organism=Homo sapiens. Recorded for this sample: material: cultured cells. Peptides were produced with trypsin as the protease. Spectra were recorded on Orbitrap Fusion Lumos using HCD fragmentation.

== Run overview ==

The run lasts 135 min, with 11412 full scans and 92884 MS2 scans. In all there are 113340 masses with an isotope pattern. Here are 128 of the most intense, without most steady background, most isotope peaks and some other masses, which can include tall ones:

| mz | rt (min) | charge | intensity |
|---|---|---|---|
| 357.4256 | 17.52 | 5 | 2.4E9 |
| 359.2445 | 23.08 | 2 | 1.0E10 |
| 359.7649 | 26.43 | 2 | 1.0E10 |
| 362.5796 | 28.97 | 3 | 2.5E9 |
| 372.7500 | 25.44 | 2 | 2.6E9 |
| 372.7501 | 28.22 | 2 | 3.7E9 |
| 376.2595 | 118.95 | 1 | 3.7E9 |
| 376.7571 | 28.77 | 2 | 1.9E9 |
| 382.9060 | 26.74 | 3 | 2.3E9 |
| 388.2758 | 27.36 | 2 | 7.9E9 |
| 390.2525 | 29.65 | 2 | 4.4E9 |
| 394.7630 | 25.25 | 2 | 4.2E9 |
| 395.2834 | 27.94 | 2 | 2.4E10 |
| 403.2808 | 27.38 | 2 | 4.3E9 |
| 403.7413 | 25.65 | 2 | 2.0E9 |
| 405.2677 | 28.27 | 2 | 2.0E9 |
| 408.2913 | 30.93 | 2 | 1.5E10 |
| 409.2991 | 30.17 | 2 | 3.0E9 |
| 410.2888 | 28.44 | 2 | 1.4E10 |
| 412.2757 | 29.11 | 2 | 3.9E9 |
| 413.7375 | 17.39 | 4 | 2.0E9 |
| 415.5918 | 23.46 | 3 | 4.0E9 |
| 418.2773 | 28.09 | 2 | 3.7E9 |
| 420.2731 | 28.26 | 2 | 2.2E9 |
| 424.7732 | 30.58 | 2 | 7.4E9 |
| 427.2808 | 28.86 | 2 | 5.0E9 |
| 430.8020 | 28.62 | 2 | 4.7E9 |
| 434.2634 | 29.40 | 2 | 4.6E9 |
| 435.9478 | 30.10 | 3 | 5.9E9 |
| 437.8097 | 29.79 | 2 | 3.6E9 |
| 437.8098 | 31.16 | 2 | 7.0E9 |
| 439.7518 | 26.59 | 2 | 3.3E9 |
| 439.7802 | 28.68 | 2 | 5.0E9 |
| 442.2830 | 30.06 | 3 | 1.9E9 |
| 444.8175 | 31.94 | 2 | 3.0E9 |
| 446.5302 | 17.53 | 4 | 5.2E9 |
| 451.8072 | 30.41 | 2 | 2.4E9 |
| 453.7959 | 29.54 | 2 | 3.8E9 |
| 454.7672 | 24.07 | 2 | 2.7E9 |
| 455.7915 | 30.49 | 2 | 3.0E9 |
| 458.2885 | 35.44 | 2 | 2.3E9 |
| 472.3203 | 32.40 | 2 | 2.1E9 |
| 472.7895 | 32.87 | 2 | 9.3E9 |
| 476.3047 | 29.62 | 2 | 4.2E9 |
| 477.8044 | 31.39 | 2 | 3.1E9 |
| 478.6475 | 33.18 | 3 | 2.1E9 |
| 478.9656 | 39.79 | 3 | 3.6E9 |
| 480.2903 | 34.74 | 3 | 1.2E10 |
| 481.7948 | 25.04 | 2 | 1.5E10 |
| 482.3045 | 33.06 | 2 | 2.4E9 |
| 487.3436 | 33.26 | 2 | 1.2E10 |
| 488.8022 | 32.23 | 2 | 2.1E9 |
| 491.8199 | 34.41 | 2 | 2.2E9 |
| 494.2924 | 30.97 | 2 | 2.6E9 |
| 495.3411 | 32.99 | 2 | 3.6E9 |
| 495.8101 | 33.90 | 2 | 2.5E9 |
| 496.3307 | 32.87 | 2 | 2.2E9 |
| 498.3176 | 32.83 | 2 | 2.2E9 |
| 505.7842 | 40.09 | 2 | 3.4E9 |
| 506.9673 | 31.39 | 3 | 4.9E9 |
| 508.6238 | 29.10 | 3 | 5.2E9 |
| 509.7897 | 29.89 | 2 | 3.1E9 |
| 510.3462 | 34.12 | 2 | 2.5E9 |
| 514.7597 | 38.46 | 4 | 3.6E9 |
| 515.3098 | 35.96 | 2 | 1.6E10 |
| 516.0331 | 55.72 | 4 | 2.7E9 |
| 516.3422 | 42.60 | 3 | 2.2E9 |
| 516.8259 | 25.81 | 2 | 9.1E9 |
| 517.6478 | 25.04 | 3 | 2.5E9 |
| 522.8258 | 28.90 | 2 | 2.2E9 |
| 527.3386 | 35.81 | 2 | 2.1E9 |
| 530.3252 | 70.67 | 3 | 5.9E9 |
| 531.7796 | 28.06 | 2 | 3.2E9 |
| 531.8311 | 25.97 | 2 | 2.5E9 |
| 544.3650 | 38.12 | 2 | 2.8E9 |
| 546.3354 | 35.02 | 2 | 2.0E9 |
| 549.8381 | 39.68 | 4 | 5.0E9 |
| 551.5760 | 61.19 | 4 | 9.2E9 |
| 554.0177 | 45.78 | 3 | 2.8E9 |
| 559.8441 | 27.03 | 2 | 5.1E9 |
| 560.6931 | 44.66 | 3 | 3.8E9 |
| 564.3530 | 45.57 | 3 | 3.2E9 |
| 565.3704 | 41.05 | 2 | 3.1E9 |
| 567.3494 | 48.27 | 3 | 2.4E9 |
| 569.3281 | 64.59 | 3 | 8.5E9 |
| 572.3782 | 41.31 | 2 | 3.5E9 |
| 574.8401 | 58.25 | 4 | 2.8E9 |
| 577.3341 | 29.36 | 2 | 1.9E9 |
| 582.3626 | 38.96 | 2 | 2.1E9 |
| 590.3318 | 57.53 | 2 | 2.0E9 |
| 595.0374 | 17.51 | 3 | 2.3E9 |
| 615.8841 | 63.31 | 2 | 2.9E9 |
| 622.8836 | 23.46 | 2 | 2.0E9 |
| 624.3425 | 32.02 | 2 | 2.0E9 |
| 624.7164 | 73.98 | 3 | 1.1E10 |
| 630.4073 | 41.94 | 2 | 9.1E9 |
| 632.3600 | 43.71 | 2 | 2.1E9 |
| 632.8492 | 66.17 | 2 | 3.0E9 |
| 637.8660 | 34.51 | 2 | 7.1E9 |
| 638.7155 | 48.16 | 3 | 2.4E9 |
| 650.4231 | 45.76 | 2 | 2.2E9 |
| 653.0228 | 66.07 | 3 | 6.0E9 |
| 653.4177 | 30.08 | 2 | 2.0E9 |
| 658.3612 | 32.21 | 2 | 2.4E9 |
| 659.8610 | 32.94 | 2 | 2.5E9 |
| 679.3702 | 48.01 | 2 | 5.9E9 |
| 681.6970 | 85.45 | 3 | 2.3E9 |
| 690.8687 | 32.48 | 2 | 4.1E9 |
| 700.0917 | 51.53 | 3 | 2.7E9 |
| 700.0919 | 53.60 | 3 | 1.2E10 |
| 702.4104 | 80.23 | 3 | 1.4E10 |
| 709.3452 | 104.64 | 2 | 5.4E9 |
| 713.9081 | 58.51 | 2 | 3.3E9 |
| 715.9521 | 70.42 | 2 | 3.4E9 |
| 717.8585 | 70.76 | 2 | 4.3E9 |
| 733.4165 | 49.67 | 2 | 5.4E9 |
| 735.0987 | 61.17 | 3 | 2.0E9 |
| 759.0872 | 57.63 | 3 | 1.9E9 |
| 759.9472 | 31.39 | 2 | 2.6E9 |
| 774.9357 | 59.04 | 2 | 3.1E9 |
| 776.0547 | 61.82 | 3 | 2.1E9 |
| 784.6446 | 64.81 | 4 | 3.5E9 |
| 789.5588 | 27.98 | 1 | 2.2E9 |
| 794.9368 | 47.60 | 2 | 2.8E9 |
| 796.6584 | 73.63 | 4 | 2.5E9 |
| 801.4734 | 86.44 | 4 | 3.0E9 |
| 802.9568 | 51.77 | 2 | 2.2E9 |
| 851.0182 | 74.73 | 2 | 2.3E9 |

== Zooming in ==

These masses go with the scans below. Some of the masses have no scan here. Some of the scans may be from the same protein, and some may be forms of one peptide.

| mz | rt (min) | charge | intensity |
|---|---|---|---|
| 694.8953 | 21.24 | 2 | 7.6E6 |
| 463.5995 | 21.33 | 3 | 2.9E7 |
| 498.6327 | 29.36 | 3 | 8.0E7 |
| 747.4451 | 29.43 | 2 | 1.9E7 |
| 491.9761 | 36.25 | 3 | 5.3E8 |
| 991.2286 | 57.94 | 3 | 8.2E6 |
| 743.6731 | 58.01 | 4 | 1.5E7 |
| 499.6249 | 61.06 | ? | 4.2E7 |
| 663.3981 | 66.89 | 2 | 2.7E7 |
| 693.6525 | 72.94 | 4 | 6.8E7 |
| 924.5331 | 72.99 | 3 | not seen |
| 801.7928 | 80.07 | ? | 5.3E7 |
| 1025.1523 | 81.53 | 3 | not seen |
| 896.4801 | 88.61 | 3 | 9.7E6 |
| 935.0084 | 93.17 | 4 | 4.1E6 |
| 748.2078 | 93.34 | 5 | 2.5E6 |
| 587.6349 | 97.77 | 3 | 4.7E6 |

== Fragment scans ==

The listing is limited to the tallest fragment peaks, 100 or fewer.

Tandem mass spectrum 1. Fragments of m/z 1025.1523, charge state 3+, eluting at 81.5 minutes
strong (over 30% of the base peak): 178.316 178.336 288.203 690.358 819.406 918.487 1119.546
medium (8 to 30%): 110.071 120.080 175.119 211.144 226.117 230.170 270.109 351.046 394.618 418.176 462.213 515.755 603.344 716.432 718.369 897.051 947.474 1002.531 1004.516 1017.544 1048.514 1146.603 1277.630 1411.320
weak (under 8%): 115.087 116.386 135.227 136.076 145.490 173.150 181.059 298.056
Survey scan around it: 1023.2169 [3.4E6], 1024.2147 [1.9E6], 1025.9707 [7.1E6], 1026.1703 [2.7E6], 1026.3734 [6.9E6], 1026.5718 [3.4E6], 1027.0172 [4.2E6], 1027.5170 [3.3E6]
Leading candidate: (tmt)-SSAGSAEQTAPGDSTGYMEVSLDSLDLR (prob. 90%)
Peak identities: 175.119 = y1+, 288.203 = y2+, 603.344 = y5+, 718.369 = y6+, 918.487 = y8+, 1017.544 = y9+, 1146.603 = y10+, 1277.630 = y11+, 690.358 = b6+, 819.406 = b7+, 947.474 = b8+, 1048.514 = b9+, 1119.546 = b10+, 226.117 = APG internal, 270.109 = PGD internal, 136.076 = imm Y, 230.170 = tag ion

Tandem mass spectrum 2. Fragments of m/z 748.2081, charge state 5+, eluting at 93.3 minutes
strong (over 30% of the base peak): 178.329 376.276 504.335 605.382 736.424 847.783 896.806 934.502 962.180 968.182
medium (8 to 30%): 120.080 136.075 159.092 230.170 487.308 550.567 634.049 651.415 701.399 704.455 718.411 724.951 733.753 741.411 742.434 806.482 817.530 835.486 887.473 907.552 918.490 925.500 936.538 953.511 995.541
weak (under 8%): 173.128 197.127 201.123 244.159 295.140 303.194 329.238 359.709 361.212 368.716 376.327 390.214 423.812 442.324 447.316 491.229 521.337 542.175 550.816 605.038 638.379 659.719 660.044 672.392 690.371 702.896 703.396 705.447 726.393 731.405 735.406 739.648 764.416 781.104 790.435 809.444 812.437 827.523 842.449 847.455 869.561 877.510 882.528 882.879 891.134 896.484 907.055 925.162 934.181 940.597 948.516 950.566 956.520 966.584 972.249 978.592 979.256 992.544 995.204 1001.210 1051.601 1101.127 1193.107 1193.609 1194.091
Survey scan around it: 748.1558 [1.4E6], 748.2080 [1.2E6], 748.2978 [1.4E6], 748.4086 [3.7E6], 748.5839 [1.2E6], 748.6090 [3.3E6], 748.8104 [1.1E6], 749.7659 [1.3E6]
Leading candidate: (tmt)-MISEIDK(tmt)EGTGK(tmt)MNFGDFLTVMTQK(tmt) (prob. 99%)
Peak identities: 376.276 = y1+, 504.335 = y2+, 605.382 = y3+, 303.194 = y3++, 736.424 = y4+, 368.716 = y4++, 835.486 = y5+, 936.538 = y6+, 361.212 = b1+, 690.371 = b4+, 918.490 = b6+, 638.379 = b7++, 702.896 = b8++, 731.405 = b9++, 659.719 = b12+++, 703.396 = b13+++, 741.411 = b14+++, 790.435 = b15+++, 809.444 = b16+++, 847.783 = b17+++, 896.806 = b18+++, 934.502 = b19+++, 968.182 = b20+++, 1001.210 = b21+++, 487.308 = y2-NH3+, 244.159 = y2-NH3++, 718.411 = y4-H2O+, 359.709 = y4-H2O++, 173.128 = IS-CO internal, 201.123 = IS internal, 120.080 = imm F, 230.170 = tag ion

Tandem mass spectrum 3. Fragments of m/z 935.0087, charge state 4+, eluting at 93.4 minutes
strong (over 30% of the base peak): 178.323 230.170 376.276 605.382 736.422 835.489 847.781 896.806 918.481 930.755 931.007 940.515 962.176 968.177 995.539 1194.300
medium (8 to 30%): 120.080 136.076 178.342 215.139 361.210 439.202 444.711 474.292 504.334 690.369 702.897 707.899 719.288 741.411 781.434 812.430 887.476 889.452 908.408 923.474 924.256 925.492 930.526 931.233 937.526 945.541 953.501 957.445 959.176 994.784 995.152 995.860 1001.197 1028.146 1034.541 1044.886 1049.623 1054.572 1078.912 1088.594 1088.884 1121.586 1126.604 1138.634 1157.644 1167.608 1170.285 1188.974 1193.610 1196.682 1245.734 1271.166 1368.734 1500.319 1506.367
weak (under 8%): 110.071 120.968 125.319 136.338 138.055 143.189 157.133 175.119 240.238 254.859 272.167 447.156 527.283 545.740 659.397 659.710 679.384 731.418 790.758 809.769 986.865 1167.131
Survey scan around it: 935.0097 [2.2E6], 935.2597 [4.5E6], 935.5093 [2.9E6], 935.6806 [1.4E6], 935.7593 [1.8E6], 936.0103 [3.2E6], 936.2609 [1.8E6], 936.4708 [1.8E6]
Same neutral mass as scan 2, in a different charge state and at about the same time. Recurring here: scan 2's b18+++, b20+++, b21+++, y1+, y2+, y3+, y4+ and y5+.
Leading candidate: (tmt)-MISEIDK(tmt)EGTGK(tmt)MNFGDFLTVMTQK(tmt) (prob. 99%)
Peak identities: 376.276 = y1+, 504.334 = y2+, 605.382 = y3+, 736.422 = y4+, 835.489 = y5+, 1049.623 = y7+, 1196.682 = y8+, 1368.734 = y10+, 1138.634 = y16++, 1167.131 = y17++, 940.515 = y19+++, 1088.594 = y23+++, 361.210 = b1+, 474.292 = b2+, 690.369 = b4+, 918.481 = b6+, 702.897 = b8++, 731.418 = b9++, 659.710 = b12+++, 1054.572 = b13++, 741.411 = b14+++, 1271.166 = b17++, 847.781 = b17+++, 896.806 = b18+++, 968.177 = b20+++, 1001.197 = b21+++, 1044.886 = b22+++, 930.755 = precursor-NH3++++, 215.139 = LT internal, 120.080 = imm F, 230.170 = tag ion, 931.007 = precursor-NH3++++ isotope

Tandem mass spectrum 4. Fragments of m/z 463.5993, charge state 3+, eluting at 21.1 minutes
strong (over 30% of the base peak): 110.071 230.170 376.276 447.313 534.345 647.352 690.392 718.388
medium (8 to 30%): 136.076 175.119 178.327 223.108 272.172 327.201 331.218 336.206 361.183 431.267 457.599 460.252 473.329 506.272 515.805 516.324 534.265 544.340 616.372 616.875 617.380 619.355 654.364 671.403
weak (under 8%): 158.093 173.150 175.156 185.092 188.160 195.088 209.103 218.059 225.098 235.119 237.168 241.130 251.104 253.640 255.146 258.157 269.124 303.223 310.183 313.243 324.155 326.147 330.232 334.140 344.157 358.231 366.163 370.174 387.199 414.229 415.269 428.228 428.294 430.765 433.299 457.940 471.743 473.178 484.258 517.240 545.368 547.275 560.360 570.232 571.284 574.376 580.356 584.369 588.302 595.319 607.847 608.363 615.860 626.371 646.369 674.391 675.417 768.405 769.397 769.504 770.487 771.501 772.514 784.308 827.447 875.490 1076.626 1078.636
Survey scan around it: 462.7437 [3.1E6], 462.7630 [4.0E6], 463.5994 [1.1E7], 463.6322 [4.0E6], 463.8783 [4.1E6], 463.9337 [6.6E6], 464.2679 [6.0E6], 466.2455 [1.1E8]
Leading candidate: TREFLAHSAK(tmt) (prob. 99%)
Peak identities: 376.276 = y1+, 447.313 = y2+, 534.345 = y3+, 671.403 = y4+, 336.206 = y4++, 258.157 = b2+, 387.199 = b3+, 534.265 = b4+, 647.352 = b5+, 718.388 = b6+, 428.228 = b7++, 471.743 = b8++, 327.201 = y4-H2O++, 241.130 = b2-NH3+, 370.174 = b3-NH3+, 517.240 = b4-NH3+, 506.272 = a4+, 619.355 = a5+, 690.392 = a6+, 457.599 = precursor-H2O+++, 209.103 = AH internal, 225.098 = HS internal, 110.071 = imm H, 230.170 = tag ion

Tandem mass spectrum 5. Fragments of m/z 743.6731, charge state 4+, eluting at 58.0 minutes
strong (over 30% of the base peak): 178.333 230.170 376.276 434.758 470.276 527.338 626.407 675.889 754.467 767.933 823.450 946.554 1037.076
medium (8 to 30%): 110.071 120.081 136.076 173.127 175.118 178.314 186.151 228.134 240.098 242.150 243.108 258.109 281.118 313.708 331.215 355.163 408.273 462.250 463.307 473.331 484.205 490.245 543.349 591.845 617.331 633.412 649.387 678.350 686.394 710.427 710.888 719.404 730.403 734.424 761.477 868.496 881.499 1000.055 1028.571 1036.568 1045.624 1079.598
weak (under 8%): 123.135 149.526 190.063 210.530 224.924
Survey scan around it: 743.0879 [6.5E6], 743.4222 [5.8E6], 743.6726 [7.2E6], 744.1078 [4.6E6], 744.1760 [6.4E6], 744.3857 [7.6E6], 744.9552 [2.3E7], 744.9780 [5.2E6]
Leading candidate: (tmt)-TPVVQNAASIVQPSPAHVGQQGLSK(tmt) (prob. 99%)
Peak identities: 376.276 = y1+, 463.307 = y2+, 633.412 = y4+, 761.477 = y5+, 946.554 = y7+, 1045.624 = y8+, 591.845 = y9++, 675.889 = y11++, 719.404 = y12++, 767.933 = y13++, 881.499 = y15++, 331.215 = b1+, 527.338 = b3+, 626.407 = b4+, 754.467 = b5+, 710.888 = y12-NH3++, 823.450 = y14-NH3++, 1079.598 = b9-H2O+, 228.134 = VQ internal, 243.108 = QN internal, 490.245 = PSPAH internal, 110.071 = imm H, 230.170 = tag ion

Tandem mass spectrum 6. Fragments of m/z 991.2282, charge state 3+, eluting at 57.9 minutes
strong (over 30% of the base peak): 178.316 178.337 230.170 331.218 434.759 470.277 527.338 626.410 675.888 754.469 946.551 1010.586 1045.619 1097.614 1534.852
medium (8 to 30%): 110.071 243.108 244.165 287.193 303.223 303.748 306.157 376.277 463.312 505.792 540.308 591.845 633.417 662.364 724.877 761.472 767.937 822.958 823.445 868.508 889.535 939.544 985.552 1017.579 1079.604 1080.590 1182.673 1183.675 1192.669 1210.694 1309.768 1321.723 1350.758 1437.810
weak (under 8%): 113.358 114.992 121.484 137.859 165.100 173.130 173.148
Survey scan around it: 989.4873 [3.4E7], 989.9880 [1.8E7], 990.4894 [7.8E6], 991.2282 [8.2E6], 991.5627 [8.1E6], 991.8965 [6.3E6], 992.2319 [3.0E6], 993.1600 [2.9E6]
Same neutral mass as scan 5, at another charge and at about the same time. Recurring here: that scan's y2+, y4+, y5+, y7+, y8+, y9++, y11++ and y13++.
Leading candidate: (tmt)-TPVVQNAASIVQPSPAHVGQQGLSK(tmt) (prob. 99%)
Peak identities: 376.277 = y1+, 463.312 = y2+, 633.417 = y4+, 761.472 = y5+, 889.535 = y6+, 946.551 = y7+, 1045.619 = y8+, 1182.673 = y9+, 591.845 = y9++, 1350.758 = y11+, 675.888 = y11++, 767.937 = y13++, 331.218 = b1+, 527.338 = b3+, 626.410 = b4+, 754.469 = b5+, 868.508 = b6+, 939.544 = b7+, 1010.586 = b8+, 1097.614 = b9+, 1210.694 = b10+, 1309.768 = b11+, 1437.810 = b12+, 1534.852 = b13+, 822.958 = y14-H2O++, 823.445 = y14-NH3++, 1079.604 = b9-H2O+, 1080.590 = b9-NH3+, 1192.669 = b10-H2O+, 303.223 = a1+, 985.552 = precursor-NH3+++, 243.108 = QN internal, 306.157 = PAH internal, 110.071 = imm H, 230.170 = tag ion, 1183.675 = y9+ isotope

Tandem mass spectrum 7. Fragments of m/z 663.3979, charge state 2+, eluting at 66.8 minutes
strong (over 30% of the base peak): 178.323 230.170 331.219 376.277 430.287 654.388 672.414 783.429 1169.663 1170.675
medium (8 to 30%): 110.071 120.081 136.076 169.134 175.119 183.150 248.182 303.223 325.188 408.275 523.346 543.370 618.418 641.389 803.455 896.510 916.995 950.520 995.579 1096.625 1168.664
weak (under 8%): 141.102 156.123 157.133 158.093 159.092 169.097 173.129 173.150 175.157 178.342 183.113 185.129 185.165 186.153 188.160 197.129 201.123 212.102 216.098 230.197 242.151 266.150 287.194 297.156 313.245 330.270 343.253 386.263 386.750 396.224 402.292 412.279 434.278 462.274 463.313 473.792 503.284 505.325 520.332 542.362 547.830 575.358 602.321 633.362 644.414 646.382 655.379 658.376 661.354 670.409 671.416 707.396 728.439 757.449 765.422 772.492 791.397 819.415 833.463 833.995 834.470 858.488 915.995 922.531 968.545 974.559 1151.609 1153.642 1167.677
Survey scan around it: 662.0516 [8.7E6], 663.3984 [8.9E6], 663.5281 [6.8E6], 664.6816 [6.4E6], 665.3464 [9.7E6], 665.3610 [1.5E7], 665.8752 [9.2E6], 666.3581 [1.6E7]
Leading candidate: (tmt)-TVIEMFK(tmt) (prob. 99%)
Peak identities: 376.277 = y1+, 523.346 = y2+, 654.388 = y3+, 783.429 = y4+, 896.510 = y5+, 995.579 = y6+, 331.219 = b1+, 430.287 = b2+, 543.370 = b3+, 672.414 = b4+, 803.455 = b5+, 950.520 = b6+, 765.422 = y4-H2O+, 412.279 = b2-H2O+, 303.223 = a1+, 402.292 = a2+, 922.531 = a6+, 120.081 = imm F, 230.170 = tag ion

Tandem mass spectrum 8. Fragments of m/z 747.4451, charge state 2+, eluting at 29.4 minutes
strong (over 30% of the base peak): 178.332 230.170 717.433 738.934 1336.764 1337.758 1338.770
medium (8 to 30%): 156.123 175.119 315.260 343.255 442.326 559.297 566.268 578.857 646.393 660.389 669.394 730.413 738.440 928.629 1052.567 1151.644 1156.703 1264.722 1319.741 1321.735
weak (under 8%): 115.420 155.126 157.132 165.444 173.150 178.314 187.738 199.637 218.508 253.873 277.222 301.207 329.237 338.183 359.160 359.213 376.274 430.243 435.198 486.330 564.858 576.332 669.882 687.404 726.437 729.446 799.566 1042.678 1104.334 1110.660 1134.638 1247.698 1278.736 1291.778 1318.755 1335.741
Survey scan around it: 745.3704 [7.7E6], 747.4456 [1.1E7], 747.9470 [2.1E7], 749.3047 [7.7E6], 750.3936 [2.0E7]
Leading candidate: (tmt)-LVK(tmt)ENNYR (prob. 99%)
Peak identities: 175.119 = y1+, 338.183 = y2+, 566.268 = y4+, 1052.567 = y6+, 1151.644 = y7+, 576.332 = y7++, 343.255 = b1+, 442.326 = b2+, 799.566 = b3+, 928.629 = b4+, 1042.678 = b5+, 1156.703 = b6+, 578.857 = b6++, 660.389 = b7++, 435.198 = y3-NH3+, 315.260 = a1+, 738.440 = precursor-H2O++, 738.934 = precursor-NH3++, 230.170 = tag ion

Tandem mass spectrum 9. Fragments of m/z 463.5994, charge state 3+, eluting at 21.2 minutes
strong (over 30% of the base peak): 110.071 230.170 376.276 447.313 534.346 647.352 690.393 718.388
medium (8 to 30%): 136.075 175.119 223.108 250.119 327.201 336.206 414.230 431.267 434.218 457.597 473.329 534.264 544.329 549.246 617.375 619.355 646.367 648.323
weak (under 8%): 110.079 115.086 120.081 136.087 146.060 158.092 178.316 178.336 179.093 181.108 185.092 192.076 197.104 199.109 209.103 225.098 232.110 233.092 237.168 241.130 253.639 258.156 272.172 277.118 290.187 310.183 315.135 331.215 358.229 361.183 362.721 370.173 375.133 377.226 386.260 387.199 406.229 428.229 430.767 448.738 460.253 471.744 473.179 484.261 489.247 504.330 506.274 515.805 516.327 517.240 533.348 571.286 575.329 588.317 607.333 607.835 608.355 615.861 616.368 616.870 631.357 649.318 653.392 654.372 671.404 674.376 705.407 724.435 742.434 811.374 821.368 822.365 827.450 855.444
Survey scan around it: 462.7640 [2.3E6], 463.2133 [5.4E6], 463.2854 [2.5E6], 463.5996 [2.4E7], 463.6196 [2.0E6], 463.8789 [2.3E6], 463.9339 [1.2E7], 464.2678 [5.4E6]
The same precursor as scan 4 and at about the same time. The peaks in common include that scan's b6+, b7++, b8++, y1+, y2+, y3+, y4+ and y4++.
Leading candidate: TREFLAHSAK(tmt) (prob. 99%)
Peak identities: 376.276 = y1+, 447.313 = y2+, 534.346 = y3+, 671.404 = y4+, 336.206 = y4++, 742.434 = y5+, 258.156 = b2+, 387.199 = b3+, 534.264 = b4+, 647.352 = b5+, 718.388 = b6+, 855.444 = b7+, 428.229 = b7++, 471.744 = b8++, 653.392 = y4-H2O+, 654.372 = y4-NH3+, 327.201 = y4-H2O++, 724.435 = y5-H2O+, 362.721 = y5-H2O++, 241.130 = b2-NH3+, 370.173 = b3-NH3+, 517.240 = b4-NH3+, 506.274 = a4+, 619.355 = a5+, 690.393 = a6+, 827.450 = a7+, 457.597 = precursor-H2O+++, 181.108 = AH-CO internal, 197.104 = HS-CO internal, 209.103 = AH internal, 225.098 = HS internal, 277.118 = EF internal, 110.071 = imm H, 120.081 = imm F, 230.170 = tag ion

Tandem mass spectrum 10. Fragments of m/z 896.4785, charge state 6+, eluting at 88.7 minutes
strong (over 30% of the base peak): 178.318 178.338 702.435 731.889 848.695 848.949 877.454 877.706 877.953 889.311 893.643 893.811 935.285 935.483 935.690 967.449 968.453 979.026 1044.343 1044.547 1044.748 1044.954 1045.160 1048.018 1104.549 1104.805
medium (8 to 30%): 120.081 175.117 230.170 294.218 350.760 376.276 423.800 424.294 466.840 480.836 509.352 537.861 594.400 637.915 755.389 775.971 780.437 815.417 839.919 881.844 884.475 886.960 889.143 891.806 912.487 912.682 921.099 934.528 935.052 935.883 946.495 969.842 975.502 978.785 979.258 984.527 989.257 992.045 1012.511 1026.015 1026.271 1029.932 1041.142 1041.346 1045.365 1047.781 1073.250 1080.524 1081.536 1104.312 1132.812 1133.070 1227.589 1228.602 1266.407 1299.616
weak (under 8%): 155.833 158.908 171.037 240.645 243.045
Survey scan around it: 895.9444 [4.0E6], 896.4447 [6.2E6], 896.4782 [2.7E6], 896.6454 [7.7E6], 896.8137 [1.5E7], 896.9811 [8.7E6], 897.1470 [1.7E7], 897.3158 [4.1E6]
Leading candidate: no peptide assigned

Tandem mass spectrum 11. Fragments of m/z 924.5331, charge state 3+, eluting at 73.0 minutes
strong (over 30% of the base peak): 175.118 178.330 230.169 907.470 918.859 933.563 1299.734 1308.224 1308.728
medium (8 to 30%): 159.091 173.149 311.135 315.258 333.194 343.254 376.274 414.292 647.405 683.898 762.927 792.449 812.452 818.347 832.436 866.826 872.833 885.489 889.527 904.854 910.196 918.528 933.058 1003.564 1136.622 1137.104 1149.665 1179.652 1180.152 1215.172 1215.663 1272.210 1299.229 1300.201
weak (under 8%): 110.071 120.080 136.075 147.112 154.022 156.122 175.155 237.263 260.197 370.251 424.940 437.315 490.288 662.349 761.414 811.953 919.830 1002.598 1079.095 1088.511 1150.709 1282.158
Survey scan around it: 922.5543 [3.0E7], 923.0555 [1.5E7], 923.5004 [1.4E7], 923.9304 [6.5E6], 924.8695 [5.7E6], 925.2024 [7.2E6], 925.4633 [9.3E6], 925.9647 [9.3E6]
Leading candidate: (tmt)-LASGSFDK(tmt)TASVFLLEK(tmt)DR (prob. 99%)
Peak identities: 175.118 = y1+, 647.405 = y3+, 889.527 = y5+, 1002.598 = y6+, 1149.665 = y7+, 933.058 = y12++, 1179.652 = y17++, 1215.172 = y18++, 343.254 = b1+, 414.292 = b2+, 792.449 = b6+, 907.470 = b7+, 811.953 = b12++, 885.489 = b13++, 1299.229 = b18++, 315.258 = a1+, 918.528 = precursor-H2O+++, 918.859 = precursor-NH3+++, 120.080 = imm F, 230.169 = tag ion, 812.452 = b12++ isotope, 933.563 = y12++ isotope, 1180.152 = y17++ isotope, 1215.663 = y18++ isotope

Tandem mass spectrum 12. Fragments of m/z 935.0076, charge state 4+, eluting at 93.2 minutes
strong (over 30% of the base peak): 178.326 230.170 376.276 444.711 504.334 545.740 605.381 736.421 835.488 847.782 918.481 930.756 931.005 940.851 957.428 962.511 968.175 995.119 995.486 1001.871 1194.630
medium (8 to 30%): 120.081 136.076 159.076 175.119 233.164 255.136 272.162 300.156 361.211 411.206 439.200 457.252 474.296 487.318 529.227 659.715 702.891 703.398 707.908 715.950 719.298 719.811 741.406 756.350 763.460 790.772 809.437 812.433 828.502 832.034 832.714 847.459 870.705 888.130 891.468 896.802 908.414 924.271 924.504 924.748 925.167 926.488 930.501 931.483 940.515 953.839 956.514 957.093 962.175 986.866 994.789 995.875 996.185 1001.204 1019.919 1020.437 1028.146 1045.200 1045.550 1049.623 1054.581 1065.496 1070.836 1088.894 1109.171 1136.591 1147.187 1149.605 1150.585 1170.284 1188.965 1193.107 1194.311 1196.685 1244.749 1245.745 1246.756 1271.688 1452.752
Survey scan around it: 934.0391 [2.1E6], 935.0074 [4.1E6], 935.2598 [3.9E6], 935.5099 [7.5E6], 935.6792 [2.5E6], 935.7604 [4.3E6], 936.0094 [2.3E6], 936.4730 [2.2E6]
The same neutral mass as scan 2, at another charge and at about the same time. Recurring here: that scan's b18+++, b20+++, b21+++, y1+, y2+, y3+, y4+ and y5+.
Leading candidate: (tmt)-MISEIDK(tmt)EGTGK(tmt)MNFGDFLTVMTQK(tmt) (prob. 99%)
Peak identities: 376.276 = y1+, 504.334 = y2+, 605.381 = y3+, 736.421 = y4+, 835.488 = y5+, 1049.623 = y7+, 1196.685 = y8+, 940.515 = y19+++, 361.211 = b1+, 474.296 = b2+, 918.481 = b6+, 702.891 = b8++, 659.715 = b12+++, 1054.581 = b13++, 703.398 = b13+++, 741.406 = b14+++, 809.437 = b16+++, 847.782 = b17+++, 896.802 = b18+++, 968.175 = b20+++, 1001.204 = b21+++, 930.501 = precursor-H2O++++, 930.756 = precursor-NH3++++, 120.081 = imm F, 230.170 = tag ion, 931.005 = precursor-NH3++++ isotope, 940.851 = y19+++ isotope

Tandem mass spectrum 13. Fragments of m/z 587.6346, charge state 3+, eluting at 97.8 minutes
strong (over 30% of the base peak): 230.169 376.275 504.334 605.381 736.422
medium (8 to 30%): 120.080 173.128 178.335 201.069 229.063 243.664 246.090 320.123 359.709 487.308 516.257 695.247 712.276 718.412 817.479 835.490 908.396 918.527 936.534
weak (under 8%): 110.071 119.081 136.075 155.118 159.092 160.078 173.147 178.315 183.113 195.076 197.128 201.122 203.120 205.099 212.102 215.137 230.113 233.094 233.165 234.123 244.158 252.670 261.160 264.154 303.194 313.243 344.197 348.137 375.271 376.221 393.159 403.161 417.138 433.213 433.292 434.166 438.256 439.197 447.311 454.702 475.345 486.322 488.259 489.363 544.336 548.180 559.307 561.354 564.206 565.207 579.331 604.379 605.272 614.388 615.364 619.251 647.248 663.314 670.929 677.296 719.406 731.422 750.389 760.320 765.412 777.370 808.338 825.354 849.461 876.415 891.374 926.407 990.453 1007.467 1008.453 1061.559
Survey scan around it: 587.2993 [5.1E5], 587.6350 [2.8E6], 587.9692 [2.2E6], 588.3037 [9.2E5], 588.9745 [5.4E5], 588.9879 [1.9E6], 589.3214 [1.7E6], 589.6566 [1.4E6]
Compared with scan 12, the neutral mass is about 1976.12 Da lighter. Recurring here: scan 12's y1+, y2+, y3+, y4+ and y5+.
Leading candidate: MNFGDFLTVMTQK(tmt) (prob. 99%)
Peak identities: 376.275 = y1+, 504.334 = y2+, 252.670 = y2++, 605.381 = y3+, 303.194 = y3++, 736.422 = y4+, 835.490 = y5+, 936.534 = y6+, 246.090 = b2+, 393.159 = b3+, 565.207 = b5+, 712.276 = b6+, 825.354 = b7+, 926.407 = b8+, 486.322 = y2-H2O+, 487.308 = y2-NH3+, 244.158 = y2-NH3++, 718.412 = y4-H2O+, 359.709 = y4-H2O++, 817.479 = y5-H2O+, 918.527 = y6-H2O+, 229.063 = b2-NH3+, 548.180 = b5-NH3+, 695.247 = b6-NH3+, 808.338 = b7-NH3+, 908.396 = b8-H2O+, 1007.467 = b9-H2O+, 1008.453 = b9-NH3+, 173.128 = TV-CO internal, 183.113 = TV-H2O internal, 197.128 = LT-H2O internal, 201.122 = TV internal, 205.099 = MT-CO internal, 212.102 = TQ-H2O internal, 215.137 = LT internal, 230.113 = TQ internal, 233.094 = MT internal, 233.165 = FL-CO internal, 261.160 = FL internal, 320.123 = FGD internal, 433.213 = TVMT internal, 434.166 = NFGD internal, 120.080 = imm F, 230.169 = tag ion

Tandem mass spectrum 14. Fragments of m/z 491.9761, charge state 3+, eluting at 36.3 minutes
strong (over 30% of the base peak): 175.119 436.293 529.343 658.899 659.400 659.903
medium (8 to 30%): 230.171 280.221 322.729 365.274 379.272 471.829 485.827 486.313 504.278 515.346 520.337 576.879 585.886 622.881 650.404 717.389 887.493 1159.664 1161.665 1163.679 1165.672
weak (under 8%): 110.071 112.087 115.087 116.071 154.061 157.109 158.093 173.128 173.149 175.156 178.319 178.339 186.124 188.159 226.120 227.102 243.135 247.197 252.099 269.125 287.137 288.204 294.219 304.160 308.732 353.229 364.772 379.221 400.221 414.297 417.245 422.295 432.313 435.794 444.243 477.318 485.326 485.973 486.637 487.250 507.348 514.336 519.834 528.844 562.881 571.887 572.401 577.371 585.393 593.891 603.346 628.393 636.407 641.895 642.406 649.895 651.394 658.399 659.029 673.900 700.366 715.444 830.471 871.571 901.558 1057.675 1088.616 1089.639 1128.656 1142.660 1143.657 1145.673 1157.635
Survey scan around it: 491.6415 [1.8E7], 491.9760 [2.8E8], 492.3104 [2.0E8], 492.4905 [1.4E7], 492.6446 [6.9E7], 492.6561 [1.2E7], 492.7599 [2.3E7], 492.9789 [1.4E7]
Leading candidate: none found

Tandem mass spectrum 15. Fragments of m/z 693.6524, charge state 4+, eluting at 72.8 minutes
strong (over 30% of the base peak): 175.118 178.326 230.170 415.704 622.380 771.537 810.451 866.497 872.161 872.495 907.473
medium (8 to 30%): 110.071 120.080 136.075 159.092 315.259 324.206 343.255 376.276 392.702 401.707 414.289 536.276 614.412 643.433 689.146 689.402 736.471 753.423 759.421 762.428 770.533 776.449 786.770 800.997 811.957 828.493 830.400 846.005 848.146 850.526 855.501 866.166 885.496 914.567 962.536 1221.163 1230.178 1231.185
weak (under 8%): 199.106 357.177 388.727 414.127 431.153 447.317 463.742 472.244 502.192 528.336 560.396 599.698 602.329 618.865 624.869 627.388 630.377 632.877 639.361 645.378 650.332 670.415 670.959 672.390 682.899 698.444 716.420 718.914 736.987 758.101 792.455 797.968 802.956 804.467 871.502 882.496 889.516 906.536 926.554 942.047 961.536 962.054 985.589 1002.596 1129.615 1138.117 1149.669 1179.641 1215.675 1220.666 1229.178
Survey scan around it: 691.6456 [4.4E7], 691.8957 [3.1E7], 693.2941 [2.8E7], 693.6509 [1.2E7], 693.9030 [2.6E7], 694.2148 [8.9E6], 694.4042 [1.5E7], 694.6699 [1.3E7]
Same neutral mass as scan 11, in a different charge state and at about the same time. Shared peaks include scan 11's b7+, b12++, b13++, y1+, y5+, y6+, y7+ and y17++.
Leading candidate: (tmt)-LASGSFDK(tmt)TASVFLLEK(tmt)DR (prob. 99%)
Peak identities: 175.118 = y1+, 324.206 = y3++, 776.449 = y4+, 388.727 = y4++, 889.516 = y5+, 1002.596 = y6+, 1149.669 = y7+, 624.869 = y8++, 622.380 = y12+++, 1179.641 = y17++, 786.770 = y17+++, 810.451 = y18+++, 343.255 = b1+, 414.289 = b2+, 645.378 = b5+, 792.455 = b6+, 907.473 = b7+, 632.877 = b8++, 718.914 = b10++, 762.428 = b11++, 811.957 = b12++, 885.496 = b13++, 942.047 = b14++, 866.497 = b18+++, 630.377 = y3-NH3+, 759.421 = y4-NH3+, 872.495 = y5-NH3+, 985.589 = y6-NH3+, 753.423 = b11-H2O++, 802.956 = b12-H2O++, 315.259 = a1+, 689.146 = precursor-H2O++++, 689.402 = precursor-NH3++++, 120.080 = imm F, 230.170 = tag ion

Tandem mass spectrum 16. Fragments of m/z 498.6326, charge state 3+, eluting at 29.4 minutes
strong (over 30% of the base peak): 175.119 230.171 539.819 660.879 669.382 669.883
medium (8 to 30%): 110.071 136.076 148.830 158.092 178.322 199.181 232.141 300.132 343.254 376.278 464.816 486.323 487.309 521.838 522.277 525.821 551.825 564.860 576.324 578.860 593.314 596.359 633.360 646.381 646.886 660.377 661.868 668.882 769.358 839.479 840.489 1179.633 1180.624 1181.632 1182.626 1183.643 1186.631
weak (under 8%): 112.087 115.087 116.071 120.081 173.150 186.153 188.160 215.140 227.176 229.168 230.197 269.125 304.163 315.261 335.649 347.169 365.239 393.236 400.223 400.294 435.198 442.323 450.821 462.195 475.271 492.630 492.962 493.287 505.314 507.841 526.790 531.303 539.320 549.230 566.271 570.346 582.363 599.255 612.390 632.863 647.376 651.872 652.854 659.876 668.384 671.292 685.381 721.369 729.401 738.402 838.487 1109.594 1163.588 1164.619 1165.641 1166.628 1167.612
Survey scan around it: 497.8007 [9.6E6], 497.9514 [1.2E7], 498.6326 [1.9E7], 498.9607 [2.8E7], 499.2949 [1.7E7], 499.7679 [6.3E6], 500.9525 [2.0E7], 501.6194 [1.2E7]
The same neutral mass as scan 8, at another charge and at about the same time. Shared peaks include that scan's b1+, b2+, b6++, y1+, y4+ and y7++.
Leading candidate: (tmt)-LVK(tmt)ENNYR (prob. 99%)
Peak identities: 175.119 = y1+, 566.271 = y4+, 526.790 = y6++, 576.324 = y7++, 343.254 = b1+, 442.323 = b2+, 400.294 = b3++, 464.816 = b4++, 521.838 = b5++, 578.860 = b6++, 158.092 = y1-NH3+, 435.198 = y3-NH3+, 570.346 = b6-NH3++, 651.872 = b7-NH3++, 315.261 = a1+, 492.630 = precursor-H2O+++, 492.962 = precursor-NH3+++, 112.087 = imm R-NH3, 136.076 = imm Y, 230.171 = tag ion

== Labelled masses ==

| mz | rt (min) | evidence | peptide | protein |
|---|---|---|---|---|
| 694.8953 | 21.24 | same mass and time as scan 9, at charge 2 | TREFLAHSAK(tmt) | THOC3 |
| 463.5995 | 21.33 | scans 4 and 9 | TREFLAHSAK(tmt) | THOC3 |
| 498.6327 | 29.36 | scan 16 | (tmt)-LVK(tmt)ENNYR | THOC3 |
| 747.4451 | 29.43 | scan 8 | (tmt)-LVK(tmt)ENNYR | THOC3 |
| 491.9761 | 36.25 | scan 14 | unknown | - |
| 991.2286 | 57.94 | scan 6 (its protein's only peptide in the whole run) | (tmt)-TPVVQNAASIVQPSPAHVGQQGLSK(tmt) | GATAD2B (rests on one peptide) |
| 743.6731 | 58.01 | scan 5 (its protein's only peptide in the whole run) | (tmt)-TPVVQNAASIVQPSPAHVGQQGLSK(tmt) | GATAD2B (rests on one peptide) |
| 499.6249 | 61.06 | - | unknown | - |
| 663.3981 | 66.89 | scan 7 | (tmt)-TVIEMFK(tmt) | EHMT1 |
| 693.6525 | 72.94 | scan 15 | (tmt)-LASGSFDK(tmt)TASVFLLEK(tmt)DR | THOC3 |
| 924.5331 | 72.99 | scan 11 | (tmt)-LASGSFDK(tmt)TASVFLLEK(tmt)DR | THOC3 |
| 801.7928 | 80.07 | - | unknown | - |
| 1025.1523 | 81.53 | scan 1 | (tmt)-SSAGSAEQTAPGDSTGYMEVSLDSLDLR | EHMT1 |
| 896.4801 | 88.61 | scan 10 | unknown | - |
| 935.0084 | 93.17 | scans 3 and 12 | (tmt)-MISEIDK(tmt)EGTGK(tmt)MNFGDFLTVMTQK(tmt) | CETN2 |
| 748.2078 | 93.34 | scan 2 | (tmt)-MISEIDK(tmt)EGTGK(tmt)MNFGDFLTVMTQK(tmt) | CETN2 |
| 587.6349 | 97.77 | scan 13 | MNFGDFLTVMTQK(tmt) | CETN2 |

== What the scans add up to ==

- Scans 1 and 7: 2 peptides of Histone-lysine N-methyltransferase EHMT1 (EHMT1, Q9H9B1). These scans cover residues 311-317 and 463-490 of its 1298 residues.
- Scans 2, 3, 12 and 13: 2 peptides of Centrin-2 (CETN2, P41208). These scans cover residues 72-96 of its 172 residues.
- Scans 4, 8, 9, 11, 15 and 16: 3 peptides of THO complex subunit 3 (THOC3, Q96J01). These scans cover residues 48-57 and 70-96 of its 351 residues.